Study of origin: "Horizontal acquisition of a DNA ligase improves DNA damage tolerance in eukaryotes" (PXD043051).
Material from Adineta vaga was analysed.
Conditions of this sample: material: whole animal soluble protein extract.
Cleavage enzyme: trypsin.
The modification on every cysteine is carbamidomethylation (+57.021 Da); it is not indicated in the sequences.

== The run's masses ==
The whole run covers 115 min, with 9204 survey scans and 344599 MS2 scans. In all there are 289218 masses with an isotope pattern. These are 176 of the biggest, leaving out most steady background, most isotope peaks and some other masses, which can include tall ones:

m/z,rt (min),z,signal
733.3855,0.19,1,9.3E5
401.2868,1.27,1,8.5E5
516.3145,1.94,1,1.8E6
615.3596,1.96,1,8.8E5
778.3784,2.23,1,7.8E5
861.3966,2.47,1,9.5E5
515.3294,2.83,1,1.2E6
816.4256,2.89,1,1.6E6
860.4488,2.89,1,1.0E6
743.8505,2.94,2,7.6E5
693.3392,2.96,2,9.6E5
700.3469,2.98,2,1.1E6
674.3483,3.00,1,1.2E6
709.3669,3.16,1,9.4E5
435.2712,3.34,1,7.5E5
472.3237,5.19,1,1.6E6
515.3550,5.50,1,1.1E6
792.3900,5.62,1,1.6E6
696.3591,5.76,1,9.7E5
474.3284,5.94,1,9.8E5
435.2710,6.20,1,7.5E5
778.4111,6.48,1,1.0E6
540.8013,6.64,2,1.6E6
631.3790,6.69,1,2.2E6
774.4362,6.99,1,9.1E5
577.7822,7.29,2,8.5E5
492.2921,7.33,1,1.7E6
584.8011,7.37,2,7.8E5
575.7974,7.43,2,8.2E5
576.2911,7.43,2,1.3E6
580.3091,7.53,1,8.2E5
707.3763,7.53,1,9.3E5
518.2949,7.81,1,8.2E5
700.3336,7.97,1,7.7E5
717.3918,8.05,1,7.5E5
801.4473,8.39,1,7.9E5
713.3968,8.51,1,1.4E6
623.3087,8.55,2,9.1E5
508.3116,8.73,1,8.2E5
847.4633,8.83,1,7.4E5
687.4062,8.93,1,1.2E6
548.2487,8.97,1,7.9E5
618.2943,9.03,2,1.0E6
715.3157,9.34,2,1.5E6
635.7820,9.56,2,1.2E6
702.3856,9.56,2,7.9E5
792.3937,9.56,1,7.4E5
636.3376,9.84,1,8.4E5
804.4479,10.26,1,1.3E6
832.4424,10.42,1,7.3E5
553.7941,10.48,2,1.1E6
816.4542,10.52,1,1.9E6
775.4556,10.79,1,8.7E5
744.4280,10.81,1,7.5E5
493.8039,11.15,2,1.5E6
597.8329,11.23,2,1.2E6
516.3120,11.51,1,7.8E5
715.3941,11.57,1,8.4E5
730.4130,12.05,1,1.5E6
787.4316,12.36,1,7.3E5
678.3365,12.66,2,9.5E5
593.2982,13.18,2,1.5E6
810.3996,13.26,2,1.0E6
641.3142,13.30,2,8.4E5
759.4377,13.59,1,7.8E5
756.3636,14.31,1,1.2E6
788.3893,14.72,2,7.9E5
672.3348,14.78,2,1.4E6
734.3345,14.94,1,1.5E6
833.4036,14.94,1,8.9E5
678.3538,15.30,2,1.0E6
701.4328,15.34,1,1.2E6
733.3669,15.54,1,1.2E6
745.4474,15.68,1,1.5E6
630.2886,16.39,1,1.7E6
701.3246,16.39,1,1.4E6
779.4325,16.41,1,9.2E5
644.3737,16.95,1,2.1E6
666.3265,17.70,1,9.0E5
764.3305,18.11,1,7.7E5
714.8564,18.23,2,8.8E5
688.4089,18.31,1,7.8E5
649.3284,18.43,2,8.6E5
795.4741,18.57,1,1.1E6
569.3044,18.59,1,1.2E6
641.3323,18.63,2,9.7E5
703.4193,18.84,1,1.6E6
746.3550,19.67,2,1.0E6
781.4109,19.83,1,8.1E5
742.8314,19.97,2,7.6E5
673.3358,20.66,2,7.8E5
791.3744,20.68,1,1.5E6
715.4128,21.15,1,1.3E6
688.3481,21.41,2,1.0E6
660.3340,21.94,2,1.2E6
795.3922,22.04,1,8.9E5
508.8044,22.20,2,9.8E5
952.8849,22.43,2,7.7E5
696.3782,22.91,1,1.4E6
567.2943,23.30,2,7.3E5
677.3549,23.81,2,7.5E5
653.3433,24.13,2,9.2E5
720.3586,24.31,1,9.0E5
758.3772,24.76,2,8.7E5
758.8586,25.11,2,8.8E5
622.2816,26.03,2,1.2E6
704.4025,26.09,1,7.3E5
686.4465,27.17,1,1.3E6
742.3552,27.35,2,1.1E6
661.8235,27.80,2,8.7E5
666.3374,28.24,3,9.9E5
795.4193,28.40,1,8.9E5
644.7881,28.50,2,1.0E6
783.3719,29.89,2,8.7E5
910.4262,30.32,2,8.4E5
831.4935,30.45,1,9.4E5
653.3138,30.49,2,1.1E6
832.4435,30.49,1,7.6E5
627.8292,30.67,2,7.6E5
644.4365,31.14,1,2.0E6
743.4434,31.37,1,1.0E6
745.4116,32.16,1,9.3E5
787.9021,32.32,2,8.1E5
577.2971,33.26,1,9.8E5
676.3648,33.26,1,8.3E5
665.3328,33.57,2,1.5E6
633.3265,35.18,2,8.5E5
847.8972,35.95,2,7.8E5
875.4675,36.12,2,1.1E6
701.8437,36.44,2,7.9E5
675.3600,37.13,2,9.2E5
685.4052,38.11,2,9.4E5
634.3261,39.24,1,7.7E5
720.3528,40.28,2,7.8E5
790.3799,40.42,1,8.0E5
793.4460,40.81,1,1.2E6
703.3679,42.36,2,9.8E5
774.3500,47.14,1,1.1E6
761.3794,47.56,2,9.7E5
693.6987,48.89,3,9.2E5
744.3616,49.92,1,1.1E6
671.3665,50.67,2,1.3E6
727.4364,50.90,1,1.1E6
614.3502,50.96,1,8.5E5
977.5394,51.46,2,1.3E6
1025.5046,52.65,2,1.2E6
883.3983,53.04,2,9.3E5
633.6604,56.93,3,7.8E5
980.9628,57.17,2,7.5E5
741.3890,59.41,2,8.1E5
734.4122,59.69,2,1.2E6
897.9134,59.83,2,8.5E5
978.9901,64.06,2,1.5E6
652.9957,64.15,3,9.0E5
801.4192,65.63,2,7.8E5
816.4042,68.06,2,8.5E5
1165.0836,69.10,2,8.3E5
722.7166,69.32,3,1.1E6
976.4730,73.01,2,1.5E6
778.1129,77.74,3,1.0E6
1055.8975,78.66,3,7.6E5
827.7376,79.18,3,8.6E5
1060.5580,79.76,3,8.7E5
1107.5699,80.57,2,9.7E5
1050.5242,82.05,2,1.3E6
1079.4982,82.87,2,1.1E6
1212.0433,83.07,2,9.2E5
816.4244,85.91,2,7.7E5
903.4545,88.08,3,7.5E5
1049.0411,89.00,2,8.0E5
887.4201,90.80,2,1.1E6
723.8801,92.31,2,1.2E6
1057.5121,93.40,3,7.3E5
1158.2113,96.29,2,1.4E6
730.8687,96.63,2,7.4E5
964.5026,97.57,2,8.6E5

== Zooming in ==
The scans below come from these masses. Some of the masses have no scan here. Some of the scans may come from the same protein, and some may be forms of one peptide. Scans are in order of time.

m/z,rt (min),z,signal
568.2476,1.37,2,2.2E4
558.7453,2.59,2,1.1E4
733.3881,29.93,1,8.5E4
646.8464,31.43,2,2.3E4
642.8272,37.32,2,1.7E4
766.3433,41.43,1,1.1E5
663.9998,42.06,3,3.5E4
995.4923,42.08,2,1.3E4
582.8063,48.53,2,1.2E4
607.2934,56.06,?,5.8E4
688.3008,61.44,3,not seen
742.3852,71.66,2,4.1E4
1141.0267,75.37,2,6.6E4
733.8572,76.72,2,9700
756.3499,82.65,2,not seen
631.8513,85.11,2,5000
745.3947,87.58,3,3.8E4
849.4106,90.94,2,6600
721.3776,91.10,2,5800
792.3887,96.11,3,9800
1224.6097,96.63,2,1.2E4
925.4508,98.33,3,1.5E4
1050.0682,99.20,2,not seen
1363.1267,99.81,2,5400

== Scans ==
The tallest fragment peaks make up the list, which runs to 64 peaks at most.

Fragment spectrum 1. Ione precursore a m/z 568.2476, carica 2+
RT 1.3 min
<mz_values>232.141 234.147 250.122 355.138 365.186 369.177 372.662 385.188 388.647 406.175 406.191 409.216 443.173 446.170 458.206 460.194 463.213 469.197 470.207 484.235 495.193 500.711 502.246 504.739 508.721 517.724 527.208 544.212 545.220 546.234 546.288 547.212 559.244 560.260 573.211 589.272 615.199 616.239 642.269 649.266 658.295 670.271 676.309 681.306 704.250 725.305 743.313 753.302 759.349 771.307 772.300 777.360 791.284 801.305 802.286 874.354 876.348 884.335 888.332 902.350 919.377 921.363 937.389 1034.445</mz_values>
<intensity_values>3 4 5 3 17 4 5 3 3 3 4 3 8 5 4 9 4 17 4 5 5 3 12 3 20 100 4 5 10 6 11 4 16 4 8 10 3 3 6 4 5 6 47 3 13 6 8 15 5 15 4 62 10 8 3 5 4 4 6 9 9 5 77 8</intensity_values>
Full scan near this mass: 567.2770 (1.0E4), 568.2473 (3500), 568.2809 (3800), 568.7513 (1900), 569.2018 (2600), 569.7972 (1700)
Ion assignments: y9++ at 517.72, y8 at 937.39, y7 at 777.36, y6 at 676.31, y9-H2O++ at 508.72, y3 at 365.19, y8++ at 469.20, precursor-H2O++ at 559.24, b7-H2O at 753.30, b7 at 771.31, y4 at 502.25, y5 at 589.27, y8-H2O at 919.38, b8 at 902.35, b4 at 460.19, a7 at 743.31, y9 at 1034.45, internal SSHM at 443.17, b9++ at 495.19, a8 at 874.35, y6-H2O at 658.30, y7-H2O at 759.35, internal PCTS at 446.17, y4-H2O at 484.24, b8-H2O at 884.34, b5 at 547.21, y2 at 234.15, b6-H2O at 616.24
Candidate: TPCTSSHMSK
Confidence: confident
Not ruled out: none found
Source protein: a variant or close relative of Serine racemase (XAT740_LOCUS29759, A0A815FEU9, Adineta ricciae)

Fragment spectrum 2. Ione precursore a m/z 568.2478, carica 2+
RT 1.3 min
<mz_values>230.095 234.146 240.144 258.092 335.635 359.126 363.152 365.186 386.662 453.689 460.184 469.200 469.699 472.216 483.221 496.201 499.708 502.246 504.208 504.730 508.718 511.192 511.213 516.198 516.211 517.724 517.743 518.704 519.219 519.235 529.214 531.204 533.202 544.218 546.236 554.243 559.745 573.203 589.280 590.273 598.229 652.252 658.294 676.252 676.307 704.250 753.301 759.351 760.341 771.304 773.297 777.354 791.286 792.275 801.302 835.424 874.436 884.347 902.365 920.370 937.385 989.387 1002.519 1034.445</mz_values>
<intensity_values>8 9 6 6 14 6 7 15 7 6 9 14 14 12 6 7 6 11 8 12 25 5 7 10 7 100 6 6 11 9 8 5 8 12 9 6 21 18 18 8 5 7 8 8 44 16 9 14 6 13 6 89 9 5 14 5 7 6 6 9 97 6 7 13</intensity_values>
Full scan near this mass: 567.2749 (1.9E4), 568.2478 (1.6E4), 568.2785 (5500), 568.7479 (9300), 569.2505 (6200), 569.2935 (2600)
The same precursor as scan 1 and at about the same time. The peaks in common include scan 1's y4, y5, y6, y7, y8, y8++, y9 and y9++.
Ion assignments: y9++ at 517.72, y8 at 937.39, y7 at 777.35, y6 at 676.31, y9-H2O++ at 508.72, precursor-NH3++ at 559.75, y5 at 589.28, y3 at 365.19, y8++ 13C at 469.70, y8++ at 469.20, y7-H2O at 759.35, y9 at 1034.45, b7 at 771.30, y4 at 502.25, b7-H2O at 753.30, y8-NH3 at 920.37, y2 at 234.15, b4 at 460.18, y6-H2O at 658.29, internal PCTSS at 533.20, internal PC-CO at 230.10, b5-H2O at 529.21, b8-H2O at 884.35, y7-NH3 at 760.34, internal PC at 258.09, b9 at 989.39, b8 at 902.37
Candidate: TPCTSSHMSK
Confidence: confident
Not ruled out: none found
Source protein: a variant or close relative of Serine racemase (XAT740_LOCUS29759, A0A815FEU9, Adineta ricciae)

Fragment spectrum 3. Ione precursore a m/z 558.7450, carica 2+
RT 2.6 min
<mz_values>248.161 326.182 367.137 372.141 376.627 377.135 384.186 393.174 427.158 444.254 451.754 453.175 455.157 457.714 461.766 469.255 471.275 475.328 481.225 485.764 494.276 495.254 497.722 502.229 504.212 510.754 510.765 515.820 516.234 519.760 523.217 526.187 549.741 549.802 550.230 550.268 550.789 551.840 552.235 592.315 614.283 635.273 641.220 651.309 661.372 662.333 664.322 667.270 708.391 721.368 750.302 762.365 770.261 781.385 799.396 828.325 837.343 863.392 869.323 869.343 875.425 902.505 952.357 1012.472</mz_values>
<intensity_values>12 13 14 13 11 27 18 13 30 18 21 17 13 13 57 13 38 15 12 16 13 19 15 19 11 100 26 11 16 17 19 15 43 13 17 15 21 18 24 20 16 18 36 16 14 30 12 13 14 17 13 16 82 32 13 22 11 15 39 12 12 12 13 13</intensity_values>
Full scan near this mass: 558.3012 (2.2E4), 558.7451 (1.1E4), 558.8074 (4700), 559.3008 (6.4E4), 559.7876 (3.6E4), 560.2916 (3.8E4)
Ion assignments: b7 at 770.26, precursor-H2O++ at 549.74, b8 at 869.32, b6 at 641.22, y7-H2O at 781.39, a4 at 427.16, y6 at 662.33, internal HADE at 453.18, precursor-NH3++ at 550.23, b5 at 526.19, y8++ at 457.71, y7 at 799.40, b9-H2O at 952.36, b4 at 455.16, y2 at 248.16, b7-H2O++ at 376.63
Candidate: DSDHADEVTK
Confidence: confident
Not ruled out: none found
Source protein: Serine racemase (XAT740_LOCUS29759, A0A815FEU9, Adineta ricciae)

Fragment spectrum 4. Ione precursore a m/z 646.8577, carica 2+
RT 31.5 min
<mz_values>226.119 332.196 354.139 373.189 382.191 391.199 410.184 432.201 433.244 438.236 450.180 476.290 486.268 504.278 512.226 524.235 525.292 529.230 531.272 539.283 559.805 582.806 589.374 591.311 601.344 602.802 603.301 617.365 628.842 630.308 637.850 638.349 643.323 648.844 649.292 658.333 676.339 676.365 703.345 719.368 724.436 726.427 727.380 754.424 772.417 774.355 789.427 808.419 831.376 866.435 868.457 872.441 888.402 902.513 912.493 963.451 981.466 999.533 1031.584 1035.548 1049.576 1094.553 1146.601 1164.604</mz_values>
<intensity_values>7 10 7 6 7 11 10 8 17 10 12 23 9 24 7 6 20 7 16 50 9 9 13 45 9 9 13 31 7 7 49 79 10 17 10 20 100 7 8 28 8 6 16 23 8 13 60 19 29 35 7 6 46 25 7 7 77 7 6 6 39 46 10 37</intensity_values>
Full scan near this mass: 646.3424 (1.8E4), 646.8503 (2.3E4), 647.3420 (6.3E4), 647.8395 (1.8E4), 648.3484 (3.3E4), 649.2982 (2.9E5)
Ion assignments: y6 at 676.34, precursor-NH3++ at 638.35, y7 at 789.43, y5 at 539.28, precursor-H2O++ at 637.85, y9 at 1049.58, y10 at 1164.60, b5 at 617.37, y8 at 902.51, b4 at 504.28, b6 at 754.42, a4 at 476.29, y6-H2O at 658.33, y9++ at 525.29, a5 at 589.37, b3 at 391.20, y4 at 438.24, b10 at 1146.60, b4-H2O at 486.27, y10++ at 582.81, b2-H2O at 226.12, b9 at 999.53, b8 at 912.49, b3-H2O at 373.19, a6 at 726.43
Candidate: KDFLLHTGSFK
Confidence: confident
Not ruled out: none found
Source protein: Serine racemase (XAT740_LOCUS29759, A0A815FEU9, Adineta ricciae)

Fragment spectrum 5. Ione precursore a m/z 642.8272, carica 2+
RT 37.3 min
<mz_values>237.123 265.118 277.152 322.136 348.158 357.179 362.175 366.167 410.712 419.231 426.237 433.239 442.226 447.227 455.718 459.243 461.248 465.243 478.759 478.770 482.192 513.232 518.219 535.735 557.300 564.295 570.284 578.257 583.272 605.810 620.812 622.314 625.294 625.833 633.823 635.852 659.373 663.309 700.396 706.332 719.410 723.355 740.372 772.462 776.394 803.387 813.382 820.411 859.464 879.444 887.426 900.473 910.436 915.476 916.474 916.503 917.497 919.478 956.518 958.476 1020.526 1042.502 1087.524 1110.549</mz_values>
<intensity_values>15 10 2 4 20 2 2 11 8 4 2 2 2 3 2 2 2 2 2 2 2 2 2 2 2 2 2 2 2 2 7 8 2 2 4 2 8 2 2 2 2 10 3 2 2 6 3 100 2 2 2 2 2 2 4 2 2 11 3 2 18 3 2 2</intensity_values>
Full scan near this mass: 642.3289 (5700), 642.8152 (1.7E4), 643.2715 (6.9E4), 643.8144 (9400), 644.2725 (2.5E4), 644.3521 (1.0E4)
Ion assignments: y6 at 820.41, b3-H2O at 348.16, y8 at 1020.53, a2 at 237.12, y7 at 919.48, b3 at 366.17, b2 at 265.12, y5 at 723.36, y6++ at 410.71, y4 at 622.31, y6-NH3 at 803.39, precursor-H2O++ at 633.82, b4-H2O at 447.23, y5-NH3 at 706.33, y3-NH3 at 442.23, y3 at 459.24, b4 at 465.24
Candidate: TYTVPTYFHR
Confidence: confident
Not ruled out: none found
Source protein: 5'-nucleotidase domain-containing protein 3 (EDS130_LOCUS21798, A0A814RRC1, Adineta ricciae)

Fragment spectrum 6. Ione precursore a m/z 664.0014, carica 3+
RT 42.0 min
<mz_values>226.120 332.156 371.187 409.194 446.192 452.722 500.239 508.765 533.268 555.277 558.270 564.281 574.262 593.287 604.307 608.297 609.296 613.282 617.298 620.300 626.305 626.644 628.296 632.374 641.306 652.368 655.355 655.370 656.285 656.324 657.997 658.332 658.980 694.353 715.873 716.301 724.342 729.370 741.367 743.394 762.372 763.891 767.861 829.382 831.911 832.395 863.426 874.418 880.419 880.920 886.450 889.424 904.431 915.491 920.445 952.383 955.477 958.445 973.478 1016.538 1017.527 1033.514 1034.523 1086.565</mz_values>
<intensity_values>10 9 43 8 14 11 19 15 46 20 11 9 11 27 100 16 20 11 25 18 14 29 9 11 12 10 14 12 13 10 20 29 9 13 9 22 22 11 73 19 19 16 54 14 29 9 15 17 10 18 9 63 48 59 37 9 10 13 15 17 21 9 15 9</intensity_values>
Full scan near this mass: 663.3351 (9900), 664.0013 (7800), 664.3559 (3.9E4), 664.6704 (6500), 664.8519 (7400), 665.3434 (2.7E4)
Ion assignments: y8 at 920.45, precursor-H2O+++ 13C at 658.33, b6 at 716.30, b10-H2O++ at 555.28, precursor-H2O+++ at 658.00, y4 at 500.24, y6 at 762.37, y7 at 863.43, b7 at 829.38, b10++ at 564.28, y5++ at 332.16, y9 at 1033.51
Candidate: VDSYHNIQLGTVYHGMR
Confidence: fairly confident
Not ruled out: none found
Source protein: 5'-nucleotidase domain-containing protein 3 (EDS130_LOCUS21798, A0A814RRC1, Adineta ricciae)

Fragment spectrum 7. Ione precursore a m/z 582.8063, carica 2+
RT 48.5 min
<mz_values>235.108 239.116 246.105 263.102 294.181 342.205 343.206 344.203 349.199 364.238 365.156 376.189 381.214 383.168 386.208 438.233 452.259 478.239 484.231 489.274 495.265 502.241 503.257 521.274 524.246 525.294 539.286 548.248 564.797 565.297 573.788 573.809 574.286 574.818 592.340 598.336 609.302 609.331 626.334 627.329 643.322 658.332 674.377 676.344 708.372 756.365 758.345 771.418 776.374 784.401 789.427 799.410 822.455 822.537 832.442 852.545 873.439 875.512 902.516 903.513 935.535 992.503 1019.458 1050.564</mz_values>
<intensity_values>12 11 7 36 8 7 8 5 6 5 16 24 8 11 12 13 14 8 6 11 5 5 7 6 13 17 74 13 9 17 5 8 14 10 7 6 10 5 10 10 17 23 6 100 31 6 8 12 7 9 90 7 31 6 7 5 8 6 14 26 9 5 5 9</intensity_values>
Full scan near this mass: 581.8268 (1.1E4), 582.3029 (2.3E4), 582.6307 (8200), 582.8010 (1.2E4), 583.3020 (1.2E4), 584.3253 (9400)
Against scan 4, this peptide measures about 128.10 Da lighter. Recurring here: scan 4's y4, y5, y6, y7, y8 and y9++. Moved by the same mass: scan 4's b3 to 263.10 (b2 here), b5 to 489.27 (b4 here), b6 to 626.33 (b5 here), b8 to 784.40 (b7 here).
Ion assignments: y6 at 676.34, y7 at 789.43, y5 at 539.29, b2 at 263.10, b3 at 376.19, y6-H2O at 658.33, y9++ at 525.29, y8 at 902.52, precursor-NH3++ at 574.29, y4 at 438.23, y7-H2O at 771.42, y7-H2O++ at 386.21, a2 at 235.11, internal HT at 239.12, internal HTGS at 383.17, b4 at 489.27, b5 at 626.33, b7 at 784.40, y3 at 381.21, y2 at 294.18, precursor-H2O++ at 573.81, a5 at 598.34, y5-H2O at 521.27, internal LLH at 364.24
Candidate: DFLLHTGSFK
Confidence: confident
Not ruled out: none found
Source protein: Serine racemase (XAT740_LOCUS29759, A0A815FEU9, Adineta ricciae)

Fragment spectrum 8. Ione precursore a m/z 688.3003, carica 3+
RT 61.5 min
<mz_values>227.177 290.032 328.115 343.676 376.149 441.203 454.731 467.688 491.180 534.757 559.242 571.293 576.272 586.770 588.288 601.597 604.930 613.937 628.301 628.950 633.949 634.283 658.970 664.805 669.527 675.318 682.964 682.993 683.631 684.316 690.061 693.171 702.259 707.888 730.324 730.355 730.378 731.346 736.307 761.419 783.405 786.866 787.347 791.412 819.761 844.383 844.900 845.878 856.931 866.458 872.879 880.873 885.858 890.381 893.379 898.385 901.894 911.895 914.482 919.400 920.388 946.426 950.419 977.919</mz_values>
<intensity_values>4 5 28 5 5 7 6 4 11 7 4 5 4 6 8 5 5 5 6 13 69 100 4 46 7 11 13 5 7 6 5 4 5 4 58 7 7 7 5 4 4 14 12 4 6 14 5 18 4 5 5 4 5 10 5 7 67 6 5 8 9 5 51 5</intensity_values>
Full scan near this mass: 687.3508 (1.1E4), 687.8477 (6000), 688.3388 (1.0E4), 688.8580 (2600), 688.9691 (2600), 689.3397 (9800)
Ion assignments: y16+++ 13C at 634.28, y16+++ at 633.95, y15++ at 901.89, y12++ at 730.32, y16++ at 950.42, y11++ at 664.81, internal PDD at 328.12, y14++ at 844.38, y13++ at 786.87, b4 at 491.18, y6 at 588.29, y15+++ at 601.60, b3 at 376.15, y15-NH3++ at 893.38, b14++ at 880.87
Candidate: YPDDIMNFCYRPGMGAR
Confidence: confident
Not ruled out: none found
Source protein: a variant or close relative of 5'-nucleotidase domain-containing protein 3 (EDS130_LOCUS21798, A0A814RRC1, Adineta ricciae)

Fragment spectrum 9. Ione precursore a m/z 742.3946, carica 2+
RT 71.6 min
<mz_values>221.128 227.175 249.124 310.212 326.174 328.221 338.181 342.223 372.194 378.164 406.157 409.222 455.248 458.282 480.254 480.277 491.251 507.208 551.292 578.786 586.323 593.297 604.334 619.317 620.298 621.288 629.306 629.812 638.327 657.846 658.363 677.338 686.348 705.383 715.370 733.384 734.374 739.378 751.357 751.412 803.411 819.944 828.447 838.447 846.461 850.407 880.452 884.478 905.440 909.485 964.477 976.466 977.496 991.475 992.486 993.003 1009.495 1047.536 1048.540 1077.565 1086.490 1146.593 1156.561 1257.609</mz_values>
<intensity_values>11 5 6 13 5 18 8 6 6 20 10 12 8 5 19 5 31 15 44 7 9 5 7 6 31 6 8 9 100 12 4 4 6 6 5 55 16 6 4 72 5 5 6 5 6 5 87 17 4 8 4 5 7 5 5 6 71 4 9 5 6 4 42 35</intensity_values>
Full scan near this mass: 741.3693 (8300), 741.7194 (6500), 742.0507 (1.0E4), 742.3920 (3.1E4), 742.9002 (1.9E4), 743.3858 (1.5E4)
Ion assignments: y6 at 638.33, y8 at 880.45, y7 at 751.41, y9 at 1009.50, b6 at 733.38, y5 at 551.29, y10 at 1156.56, y11 at 1257.61, y11-H2O++ at 620.30, internal LTFE at 491.25, internal TFE at 378.16, y4 at 480.25, b3 at 328.22, y7-NH3 at 734.37, internal TFEE at 507.21, b3-H2O at 310.21, y3 at 409.22, internal TF-CO at 221.13, internal FEE at 406.16, b5-H2O at 586.32, y11++ 13C at 629.81, y2 at 338.18, y11++ at 629.31, b5 at 604.33, y10++ at 578.79, y6-NH3 at 621.29, a6 at 705.38, internal TF at 249.12, b7-H2O at 828.45, b7 at 846.46, y9-H2O 13C at 992.49, y9-H2O at 991.48, b2 at 227.18, b6-H2O at 715.37, b11 at 1146.59, y12-NH3++ at 677.34
Candidate: ILTFEEISAAAYR
Confidence: confident
Not ruled out: none found
Source protein: Serine racemase (XAT740_LOCUS29759, A0A815FEU9, Adineta ricciae)

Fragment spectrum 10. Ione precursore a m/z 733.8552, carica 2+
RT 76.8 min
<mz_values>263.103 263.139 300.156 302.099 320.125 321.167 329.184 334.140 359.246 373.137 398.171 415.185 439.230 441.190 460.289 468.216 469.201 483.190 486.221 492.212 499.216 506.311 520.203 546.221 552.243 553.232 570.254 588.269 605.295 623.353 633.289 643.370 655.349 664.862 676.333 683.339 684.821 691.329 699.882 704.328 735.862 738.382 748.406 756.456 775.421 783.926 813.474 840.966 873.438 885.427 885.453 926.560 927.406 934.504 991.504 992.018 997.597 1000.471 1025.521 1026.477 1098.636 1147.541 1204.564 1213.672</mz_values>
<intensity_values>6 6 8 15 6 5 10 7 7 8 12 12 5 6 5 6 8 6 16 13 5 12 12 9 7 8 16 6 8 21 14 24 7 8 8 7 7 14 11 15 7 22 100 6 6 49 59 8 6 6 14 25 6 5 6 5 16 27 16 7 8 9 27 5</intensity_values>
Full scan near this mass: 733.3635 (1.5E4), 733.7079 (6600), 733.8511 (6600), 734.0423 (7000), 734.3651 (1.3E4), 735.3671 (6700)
Ion assignments: y8 at 1000.47, y10 at 1204.56, y6 at 738.38, y5 at 623.35, y7 at 885.45, y9 at 1147.54, y3 at 359.25, b2 at 263.14, y4 at 460.29
Candidate: VYGFDFDYTLAR
Confidence: confident
Not ruled out: none found
Source protein: 5'-nucleotidase domain-containing protein 3 (EDS130_LOCUS21798, A0A814RRC1, Adineta ricciae)

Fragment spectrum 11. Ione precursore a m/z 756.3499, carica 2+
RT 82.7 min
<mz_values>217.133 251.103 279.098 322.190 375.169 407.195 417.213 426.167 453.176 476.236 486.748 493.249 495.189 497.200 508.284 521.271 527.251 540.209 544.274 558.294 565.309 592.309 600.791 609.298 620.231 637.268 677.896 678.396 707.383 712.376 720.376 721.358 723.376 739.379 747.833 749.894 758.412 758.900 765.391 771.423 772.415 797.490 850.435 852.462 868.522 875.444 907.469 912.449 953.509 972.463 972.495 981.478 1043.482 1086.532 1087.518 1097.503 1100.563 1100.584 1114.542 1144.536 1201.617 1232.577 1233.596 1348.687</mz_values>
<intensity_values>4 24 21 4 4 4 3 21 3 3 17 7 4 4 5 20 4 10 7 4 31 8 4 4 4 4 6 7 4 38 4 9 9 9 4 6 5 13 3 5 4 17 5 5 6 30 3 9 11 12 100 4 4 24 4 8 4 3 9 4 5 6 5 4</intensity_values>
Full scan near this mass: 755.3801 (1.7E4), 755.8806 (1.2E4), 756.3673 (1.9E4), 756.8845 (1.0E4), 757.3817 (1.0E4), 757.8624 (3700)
Ion assignments: y8 at 972.50, y6 at 712.38, y5 at 565.31, y7 at 875.44, a2 at 251.10, y9 at 1086.53, b3 at 426.17, b2 at 279.10, y8++ at 486.75, b4 at 540.21, y10 at 1233.60, y4 at 508.28, y2 at 322.19, b5-NH3 at 620.23, precursor-NH3++ at 747.83, internal NPY at 375.17, b5 at 637.27
Candidate: DYFNPYFGSVFR
Confidence: confident
Not ruled out: none found
Source protein: 5'-nucleotidase domain-containing protein 3 (EDS130_LOCUS21798, A0A814RRC1, Adineta ricciae)

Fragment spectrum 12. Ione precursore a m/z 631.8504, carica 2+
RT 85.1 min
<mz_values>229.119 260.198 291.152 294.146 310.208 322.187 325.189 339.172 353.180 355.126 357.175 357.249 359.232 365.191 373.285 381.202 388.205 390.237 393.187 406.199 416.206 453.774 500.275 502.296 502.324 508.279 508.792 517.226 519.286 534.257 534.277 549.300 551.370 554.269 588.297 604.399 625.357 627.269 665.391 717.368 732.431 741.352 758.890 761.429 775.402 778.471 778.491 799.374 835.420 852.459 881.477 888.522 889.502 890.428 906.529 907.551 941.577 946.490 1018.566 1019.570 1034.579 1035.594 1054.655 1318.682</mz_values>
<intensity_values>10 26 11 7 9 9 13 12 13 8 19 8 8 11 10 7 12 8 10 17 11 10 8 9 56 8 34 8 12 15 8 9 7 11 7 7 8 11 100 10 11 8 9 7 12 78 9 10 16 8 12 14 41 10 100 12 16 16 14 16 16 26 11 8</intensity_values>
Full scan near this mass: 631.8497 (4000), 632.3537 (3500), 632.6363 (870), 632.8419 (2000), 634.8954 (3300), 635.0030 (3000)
Ion assignments: y5 at 665.39, y7 at 906.53, y6 at 778.47, y4 at 502.32, y7-NH3 at 889.50, y8-H2O++ at 508.79, y2 at 260.20, b3 at 357.18, internal IYE at 406.20, y8 at 1034.58, internal QIYE at 534.26, y7-H2O at 888.52, internal IYEL at 519.29, b3-H2O at 339.17, y3 at 373.29, y7++ at 453.77, b2 at 229.12, b7 at 890.43, y6-NH3 at 761.43
Candidate: DLQQIYELLK
Confidence: leaning
Not ruled out: DLQQLYELLK (doubtful)
I/L variants: identical fragment masses.
Source protein: 5'-nucleotidase domain-containing protein 3 (EDS130_LOCUS21798, A0A814RRC1, Adineta ricciae)

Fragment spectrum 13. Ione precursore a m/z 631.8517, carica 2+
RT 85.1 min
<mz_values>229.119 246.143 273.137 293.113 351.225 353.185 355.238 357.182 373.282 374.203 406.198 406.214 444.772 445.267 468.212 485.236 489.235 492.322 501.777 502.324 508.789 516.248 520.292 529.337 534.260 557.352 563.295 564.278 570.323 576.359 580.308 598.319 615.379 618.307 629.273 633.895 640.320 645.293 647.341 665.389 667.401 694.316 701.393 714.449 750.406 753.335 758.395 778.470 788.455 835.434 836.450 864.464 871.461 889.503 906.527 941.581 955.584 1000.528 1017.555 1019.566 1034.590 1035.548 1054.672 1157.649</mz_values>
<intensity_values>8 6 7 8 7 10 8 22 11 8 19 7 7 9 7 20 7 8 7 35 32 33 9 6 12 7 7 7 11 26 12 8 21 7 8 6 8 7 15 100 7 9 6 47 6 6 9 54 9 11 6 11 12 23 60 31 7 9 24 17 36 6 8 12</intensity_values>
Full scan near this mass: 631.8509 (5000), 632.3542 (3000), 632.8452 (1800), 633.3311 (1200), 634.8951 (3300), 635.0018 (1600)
Ion assignments: y5 at 665.39, y7 at 906.53, y6 at 778.47, y8 at 1034.59, y4 at 502.32, y8-H2O++ at 508.79, y8-NH3 at 1017.56, y7-NH3 at 889.50, b4 at 485.24, internal IYE at 406.20, internal QIYE at 534.26, b5-H2O at 580.31, a5 at 570.32, y3 at 373.28, b5 at 598.32, b2 at 229.12, internal YE at 293.11, b4-NH3 at 468.21
Candidate: DLQQIYELLK
Confidence: leaning
Not ruled out: DLQQLYELLK (doubtful)
I/L variants: identical fragment masses.
Source protein: 5'-nucleotidase domain-containing protein 3 (EDS130_LOCUS21798, A0A814RRC1, Adineta ricciae)

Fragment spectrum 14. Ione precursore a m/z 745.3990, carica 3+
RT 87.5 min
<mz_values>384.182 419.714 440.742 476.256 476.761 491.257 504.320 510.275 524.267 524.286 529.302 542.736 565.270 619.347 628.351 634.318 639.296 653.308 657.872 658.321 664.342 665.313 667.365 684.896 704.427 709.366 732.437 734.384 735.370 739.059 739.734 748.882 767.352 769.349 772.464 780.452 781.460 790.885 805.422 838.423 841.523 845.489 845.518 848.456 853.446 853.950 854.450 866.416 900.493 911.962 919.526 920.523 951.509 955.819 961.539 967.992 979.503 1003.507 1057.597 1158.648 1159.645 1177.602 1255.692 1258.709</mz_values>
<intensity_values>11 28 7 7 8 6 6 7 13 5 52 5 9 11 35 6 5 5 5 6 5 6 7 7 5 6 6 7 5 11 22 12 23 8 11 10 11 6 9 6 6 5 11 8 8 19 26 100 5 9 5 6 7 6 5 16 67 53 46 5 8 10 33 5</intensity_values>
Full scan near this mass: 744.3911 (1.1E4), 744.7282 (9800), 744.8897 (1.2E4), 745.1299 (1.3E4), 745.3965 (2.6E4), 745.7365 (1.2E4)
Ion assignments: b8 at 866.42, b9 at 979.50, y9++ at 529.30, y9 at 1057.60, y11++ at 628.35, y11 at 1255.69, b7 at 767.35, precursor-NH3+++ at 739.73, b5 at 524.27, y11-H2O++ at 619.35, y7 at 845.52, b7++ at 384.18, b11 at 1177.60, y10 13C at 1159.65, internal PDIDLL at 667.37, y17-NH3++ at 951.51, y12++ at 684.90, a8 at 838.42, y4 at 504.32, y6 at 732.44, y10 at 1158.65, b6 at 653.31, internal PTPDID at 639.30
Candidate: MALAHENVLPTPDIDLLLMK
Confidence: confident
Not ruled out: none found
Source protein: 5'-nucleotidase domain-containing protein 3 (EDS130_LOCUS21798, A0A814RRC1, Adineta ricciae)

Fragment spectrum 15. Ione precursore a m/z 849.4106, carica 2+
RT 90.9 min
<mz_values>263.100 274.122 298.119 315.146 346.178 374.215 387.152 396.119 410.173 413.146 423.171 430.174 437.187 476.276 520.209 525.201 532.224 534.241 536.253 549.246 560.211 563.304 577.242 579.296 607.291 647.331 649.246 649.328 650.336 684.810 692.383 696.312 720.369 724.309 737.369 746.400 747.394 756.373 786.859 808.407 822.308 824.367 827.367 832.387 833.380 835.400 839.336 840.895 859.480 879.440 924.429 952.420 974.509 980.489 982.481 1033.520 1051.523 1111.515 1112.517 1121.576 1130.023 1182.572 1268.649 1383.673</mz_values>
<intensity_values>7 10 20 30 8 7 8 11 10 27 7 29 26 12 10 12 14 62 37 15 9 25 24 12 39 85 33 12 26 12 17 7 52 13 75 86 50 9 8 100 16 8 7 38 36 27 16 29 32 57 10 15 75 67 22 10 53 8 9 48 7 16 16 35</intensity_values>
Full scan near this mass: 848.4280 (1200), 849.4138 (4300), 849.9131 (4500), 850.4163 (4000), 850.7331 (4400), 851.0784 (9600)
Ion assignments: y6 at 746.40, y5 at 647.33, y8 at 974.51, y4 at 534.24, y9 at 1121.58, y11 at 1383.67, y7 at 859.48, b2 at 315.15, precursor-NH3++ at 840.90, b3 at 430.17, b3-NH3 at 413.15, b4 at 577.24, b2-NH3 at 298.12, y10 at 1268.65, b6-NH3 at 822.31, b6 at 839.34, a4 at 549.25, b7 at 952.42, b5 at 724.31, internal DFFD at 525.20, a7 at 924.43, internal DFF at 410.17, y12++ at 756.37, b4-NH3 at 560.21, a5 at 696.31, y3 at 374.22
Candidate: WQDFFDIVICQAR
Confidence: confident
Not ruled out: none found
Source protein: 5'-nucleotidase domain-containing protein 3 (EDS130_LOCUS21798, A0A814RRC1, Adineta ricciae)

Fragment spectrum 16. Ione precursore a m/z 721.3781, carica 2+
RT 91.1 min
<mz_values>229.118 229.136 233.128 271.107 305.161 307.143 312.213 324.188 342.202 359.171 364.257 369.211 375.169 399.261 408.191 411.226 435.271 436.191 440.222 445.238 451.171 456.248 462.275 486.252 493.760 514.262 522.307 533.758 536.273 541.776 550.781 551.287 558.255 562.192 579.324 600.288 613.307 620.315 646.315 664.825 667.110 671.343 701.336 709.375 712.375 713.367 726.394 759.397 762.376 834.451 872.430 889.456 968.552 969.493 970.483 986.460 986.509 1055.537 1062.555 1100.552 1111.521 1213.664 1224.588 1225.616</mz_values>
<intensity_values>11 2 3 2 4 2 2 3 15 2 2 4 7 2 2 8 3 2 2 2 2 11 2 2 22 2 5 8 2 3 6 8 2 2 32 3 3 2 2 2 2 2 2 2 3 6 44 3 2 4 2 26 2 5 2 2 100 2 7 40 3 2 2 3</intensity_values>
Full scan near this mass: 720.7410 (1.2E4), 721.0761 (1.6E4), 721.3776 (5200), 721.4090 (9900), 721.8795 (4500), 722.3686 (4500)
Ion assignments: y8 at 986.51, y6 at 726.39, y9 at 1100.55, y5 at 579.32, y7 at 889.46, y8++ at 493.76, b3 at 342.20, b2 at 229.12, b4 at 456.25, y9++ 13C at 551.29, internal NPY at 375.17, y9++ at 550.78, y4 at 522.31, y2-NH3 at 305.16, y9-H2O++ at 541.78, precursor-H2O++ at 712.38, y3 at 435.27, internal PYF at 408.19, b5-NH3 at 536.27, y7-NH3 at 872.43
Candidate: DLLNPYFGSIFR
Confidence: confident
Not ruled out: none found
Source protein: a variant or close relative of 5'-nucleotidase domain-containing protein 3 (EDS130_LOCUS21798, A0A814RRC1, Adineta ricciae)

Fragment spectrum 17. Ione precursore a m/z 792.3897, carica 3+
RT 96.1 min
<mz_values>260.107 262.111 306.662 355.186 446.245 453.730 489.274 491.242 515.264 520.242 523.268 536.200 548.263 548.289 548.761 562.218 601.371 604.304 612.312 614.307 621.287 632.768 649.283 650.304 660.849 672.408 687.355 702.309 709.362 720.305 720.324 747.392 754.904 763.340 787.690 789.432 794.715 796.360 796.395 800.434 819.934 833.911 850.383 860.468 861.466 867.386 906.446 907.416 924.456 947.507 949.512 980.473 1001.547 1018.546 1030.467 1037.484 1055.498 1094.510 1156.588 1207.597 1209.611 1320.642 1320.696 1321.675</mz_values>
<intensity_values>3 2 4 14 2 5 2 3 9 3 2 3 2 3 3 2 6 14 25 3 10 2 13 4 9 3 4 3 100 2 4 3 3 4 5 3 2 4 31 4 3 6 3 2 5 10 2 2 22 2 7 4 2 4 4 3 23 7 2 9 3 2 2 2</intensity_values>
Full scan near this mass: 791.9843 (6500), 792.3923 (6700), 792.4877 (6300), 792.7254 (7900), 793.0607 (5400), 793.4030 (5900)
Ion assignments: none
Candidate: not identified

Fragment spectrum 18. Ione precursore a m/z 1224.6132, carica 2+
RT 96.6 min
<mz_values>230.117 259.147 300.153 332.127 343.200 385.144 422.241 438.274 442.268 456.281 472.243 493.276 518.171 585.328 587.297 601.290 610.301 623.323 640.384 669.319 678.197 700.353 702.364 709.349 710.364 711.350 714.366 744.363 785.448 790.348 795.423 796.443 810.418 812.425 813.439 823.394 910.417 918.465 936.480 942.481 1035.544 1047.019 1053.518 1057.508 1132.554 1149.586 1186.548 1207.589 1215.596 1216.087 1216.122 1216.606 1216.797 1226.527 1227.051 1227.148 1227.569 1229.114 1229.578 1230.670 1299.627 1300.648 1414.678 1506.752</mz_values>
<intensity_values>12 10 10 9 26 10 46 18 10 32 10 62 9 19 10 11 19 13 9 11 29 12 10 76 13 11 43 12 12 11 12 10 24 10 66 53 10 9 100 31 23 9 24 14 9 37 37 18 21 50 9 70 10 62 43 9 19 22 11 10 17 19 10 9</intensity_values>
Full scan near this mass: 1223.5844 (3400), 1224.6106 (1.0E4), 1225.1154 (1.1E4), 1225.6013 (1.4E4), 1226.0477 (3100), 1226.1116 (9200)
Ion assignments: y8 at 936.48, y6 at 709.35, b8 at 813.44, y4 at 493.28, y7 at 823.39, precursor-NH3++ at 1216.09, y3 at 422.24, b7 at 714.37, b11 at 1186.55, y10 at 1149.59, b5 at 456.28, b9 at 942.48, b4 at 343.20, y18++ at 1053.52, y9 at 1035.54, precursor-H2O++ at 1215.60, b6 at 585.33, b5-H2O at 438.27, b12 at 1299.63, b10 at 1057.51, y11-NH3++ at 623.32, b3 at 230.12, b8-H2O at 795.42, y13 at 1506.75, y8-H2O at 918.47, y10-NH3 at 1132.55
Candidate: TGAILEEVEDEINVINSEAFQK
Confidence: confident
Not ruled out: none found
Source protein: 5'-nucleotidase domain-containing protein 3 (EDS130_LOCUS21798, A0A814RRC1, Adineta ricciae)

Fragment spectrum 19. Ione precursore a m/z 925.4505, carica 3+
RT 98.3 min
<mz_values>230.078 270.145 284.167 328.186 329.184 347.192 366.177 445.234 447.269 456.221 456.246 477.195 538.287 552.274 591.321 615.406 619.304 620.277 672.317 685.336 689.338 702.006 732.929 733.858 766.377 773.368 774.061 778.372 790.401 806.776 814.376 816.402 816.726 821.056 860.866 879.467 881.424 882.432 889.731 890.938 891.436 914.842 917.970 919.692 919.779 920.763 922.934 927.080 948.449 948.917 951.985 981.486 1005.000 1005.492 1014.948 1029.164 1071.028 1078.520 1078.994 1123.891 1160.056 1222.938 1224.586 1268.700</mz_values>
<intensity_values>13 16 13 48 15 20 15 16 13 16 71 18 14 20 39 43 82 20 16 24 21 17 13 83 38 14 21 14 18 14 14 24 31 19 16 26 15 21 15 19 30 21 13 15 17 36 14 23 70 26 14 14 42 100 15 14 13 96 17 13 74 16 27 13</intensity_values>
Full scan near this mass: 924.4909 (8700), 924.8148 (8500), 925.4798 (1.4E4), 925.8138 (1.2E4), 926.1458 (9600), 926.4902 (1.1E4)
Ion assignments: none
Candidate: no reliable match

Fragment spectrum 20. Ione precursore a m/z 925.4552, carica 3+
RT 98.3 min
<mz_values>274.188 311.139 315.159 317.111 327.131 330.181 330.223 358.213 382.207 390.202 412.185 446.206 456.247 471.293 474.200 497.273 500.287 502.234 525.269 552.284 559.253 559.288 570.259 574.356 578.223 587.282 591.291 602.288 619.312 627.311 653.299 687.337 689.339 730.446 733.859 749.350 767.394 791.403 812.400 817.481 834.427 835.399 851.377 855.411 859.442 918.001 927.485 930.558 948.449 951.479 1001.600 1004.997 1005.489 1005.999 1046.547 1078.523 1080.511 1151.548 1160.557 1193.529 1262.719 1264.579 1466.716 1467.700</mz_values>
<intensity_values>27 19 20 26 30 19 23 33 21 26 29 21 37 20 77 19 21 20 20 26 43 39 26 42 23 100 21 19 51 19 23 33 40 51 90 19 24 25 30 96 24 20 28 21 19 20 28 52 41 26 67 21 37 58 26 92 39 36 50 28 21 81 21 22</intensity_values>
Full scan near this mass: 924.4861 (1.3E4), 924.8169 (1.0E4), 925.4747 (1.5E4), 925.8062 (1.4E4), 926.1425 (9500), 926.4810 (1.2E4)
Ion assignments: none
Candidate: unknown

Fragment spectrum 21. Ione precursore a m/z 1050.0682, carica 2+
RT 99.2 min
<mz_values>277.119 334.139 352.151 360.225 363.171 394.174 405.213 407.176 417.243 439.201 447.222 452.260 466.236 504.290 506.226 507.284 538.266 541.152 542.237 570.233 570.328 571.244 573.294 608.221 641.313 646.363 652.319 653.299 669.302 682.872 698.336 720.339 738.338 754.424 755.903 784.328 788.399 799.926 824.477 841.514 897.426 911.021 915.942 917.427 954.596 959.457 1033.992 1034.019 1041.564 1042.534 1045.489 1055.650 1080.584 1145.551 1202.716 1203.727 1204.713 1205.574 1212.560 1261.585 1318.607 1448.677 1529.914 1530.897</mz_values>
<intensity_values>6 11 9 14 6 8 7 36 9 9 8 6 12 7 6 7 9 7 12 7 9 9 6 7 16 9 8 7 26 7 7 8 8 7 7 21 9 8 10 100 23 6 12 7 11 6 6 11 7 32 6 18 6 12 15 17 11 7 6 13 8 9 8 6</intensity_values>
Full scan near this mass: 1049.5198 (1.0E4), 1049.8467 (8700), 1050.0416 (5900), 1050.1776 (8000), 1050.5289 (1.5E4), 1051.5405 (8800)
Ion assignments: y7 at 841.51, b3 at 407.18, b5 at 669.30, b7 at 897.43, b6 at 784.33, y9 at 1055.65, y10 13C at 1203.73, a5 at 641.31, y10 at 1202.72, b9 at 1145.55, y8 at 954.60, y7-NH3 at 824.48, internal FQY at 439.20, internal FQYV at 538.27, y13 at 1529.91, b4 at 570.23, precursor-NH3++ at 1041.56, y15++ at 911.02, internal QYVD at 506.23
Candidate: MFQYVDIFTIPEITILR
Confidence: confident
Not ruled out: none found
Source protein: 5'-nucleotidase domain-containing protein 3 (EDS130_LOCUS21798, A0A814RRC1, Adineta ricciae)

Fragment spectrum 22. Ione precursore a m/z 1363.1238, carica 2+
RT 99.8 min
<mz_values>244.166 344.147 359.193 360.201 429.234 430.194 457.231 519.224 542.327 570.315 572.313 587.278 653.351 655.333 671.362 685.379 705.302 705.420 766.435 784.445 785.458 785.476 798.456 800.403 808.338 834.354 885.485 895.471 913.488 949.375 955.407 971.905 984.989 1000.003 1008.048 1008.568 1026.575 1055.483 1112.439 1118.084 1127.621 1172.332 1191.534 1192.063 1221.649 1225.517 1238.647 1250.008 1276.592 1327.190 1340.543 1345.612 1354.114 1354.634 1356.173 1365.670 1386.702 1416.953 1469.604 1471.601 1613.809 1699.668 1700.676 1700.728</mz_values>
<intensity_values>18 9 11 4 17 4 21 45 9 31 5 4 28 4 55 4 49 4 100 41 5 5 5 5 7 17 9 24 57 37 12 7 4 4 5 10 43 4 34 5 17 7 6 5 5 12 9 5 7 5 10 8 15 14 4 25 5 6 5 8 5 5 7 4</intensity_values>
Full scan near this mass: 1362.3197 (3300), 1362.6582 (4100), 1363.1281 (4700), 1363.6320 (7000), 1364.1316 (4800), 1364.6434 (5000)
Ion assignments: b7-H2O at 766.44, b8 at 913.49, b6 at 671.36, y5 at 705.30, y4 at 519.22, b9 at 1026.58, b7 at 784.45, y7 at 949.38, y8 at 1112.44, b5 at 570.32, b6-H2O at 653.35, b8-H2O at 895.47, b4 at 457.23, y2 at 244.17, y6 at 834.35, a4 at 429.23, b10 at 1127.62, precursor-H2O++ at 1354.11, y9 at 1225.52, y3 at 359.19, b9-H2O at 1008.57, y10 at 1340.54, b11-H2O at 1238.65, b3 at 344.15, y13 13C at 1700.68, y13 at 1699.67, b14 at 1613.81, y11 at 1469.60
Candidate: DIDLLTIEITEEDLYDEWCDPK
Confidence: confident
Not ruled out: none found
Source protein: Serine racemase (XAT740_LOCUS29759, A0A815FEU9, Adineta ricciae)

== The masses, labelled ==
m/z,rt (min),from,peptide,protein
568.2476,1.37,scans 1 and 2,TPCTSSHMSK,a variant or close relative of Serine racemase (A0A815FEU9)
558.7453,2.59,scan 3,DSDHADEVTK,Serine racemase (A0A815FEU9)
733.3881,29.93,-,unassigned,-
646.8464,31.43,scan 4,KDFLLHTGSFK,Serine racemase (A0A815FEU9)
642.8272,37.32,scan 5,TYTVPTYFHR,5'-nucleotidase domain-containing protein 3 (A0A814RRC1)
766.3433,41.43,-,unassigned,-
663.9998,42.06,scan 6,VDSYHNIQLGTVYHGMR,5'-nucleotidase domain-containing protein 3 (A0A814RRC1)
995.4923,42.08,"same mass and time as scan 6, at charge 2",VDSYHNIQLGTVYHGMR,5'-nucleotidase domain-containing protein 3 (A0A814RRC1)
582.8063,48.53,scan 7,DFLLHTGSFK,Serine racemase (A0A815FEU9)
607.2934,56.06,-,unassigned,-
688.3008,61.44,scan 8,YPDDIMNFCYRPGMGAR,a variant or close relative of 5'-nucleotidase domain-containing protein 3 (A0A814RRC1)
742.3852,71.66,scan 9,ILTFEEISAAAYR,Serine racemase (A0A815FEU9)
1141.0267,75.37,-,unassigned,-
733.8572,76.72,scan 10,VYGFDFDYTLAR,5'-nucleotidase domain-containing protein 3 (A0A814RRC1)
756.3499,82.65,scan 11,DYFNPYFGSVFR,5'-nucleotidase domain-containing protein 3 (A0A814RRC1)
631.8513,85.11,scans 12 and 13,DLQQIYELLK (I or L uncertain),5'-nucleotidase domain-containing protein 3 (A0A814RRC1)
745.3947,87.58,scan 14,MALAHENVLPTPDIDLLLMK,5'-nucleotidase domain-containing protein 3 (A0A814RRC1)
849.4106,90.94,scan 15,WQDFFDIVICQAR,5'-nucleotidase domain-containing protein 3 (A0A814RRC1)
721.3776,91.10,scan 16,DLLNPYFGSIFR,a variant or close relative of 5'-nucleotidase domain-containing protein 3 (A0A814RRC1)
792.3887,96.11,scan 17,unassigned,-
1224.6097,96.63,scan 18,TGAILEEVEDEINVINSEAFQK,5'-nucleotidase domain-containing protein 3 (A0A814RRC1)
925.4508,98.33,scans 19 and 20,unassigned,-
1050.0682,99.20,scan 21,MFQYVDIFTIPEITILR,5'-nucleotidase domain-containing protein 3 (A0A814RRC1)
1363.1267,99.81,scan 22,DIDLLTIEITEEDLYDEWCDPK,Serine racemase (A0A815FEU9)

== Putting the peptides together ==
- Scans 1, 2, 3, 4, 7, 9 and 22: 6 peptides of Serine racemase (XAT740_LOCUS29759, A0A815FEU9, Adineta ricciae) or of its close relatives.
- Scans 5, 6, 8, 10, 11, 12, 13, 14, 15, 16, 18 and 21: 11 peptides of 5'-nucleotidase domain-containing protein 3 (EDS130_LOCUS21798, A0A814RRC1, Adineta ricciae) or of its close relatives.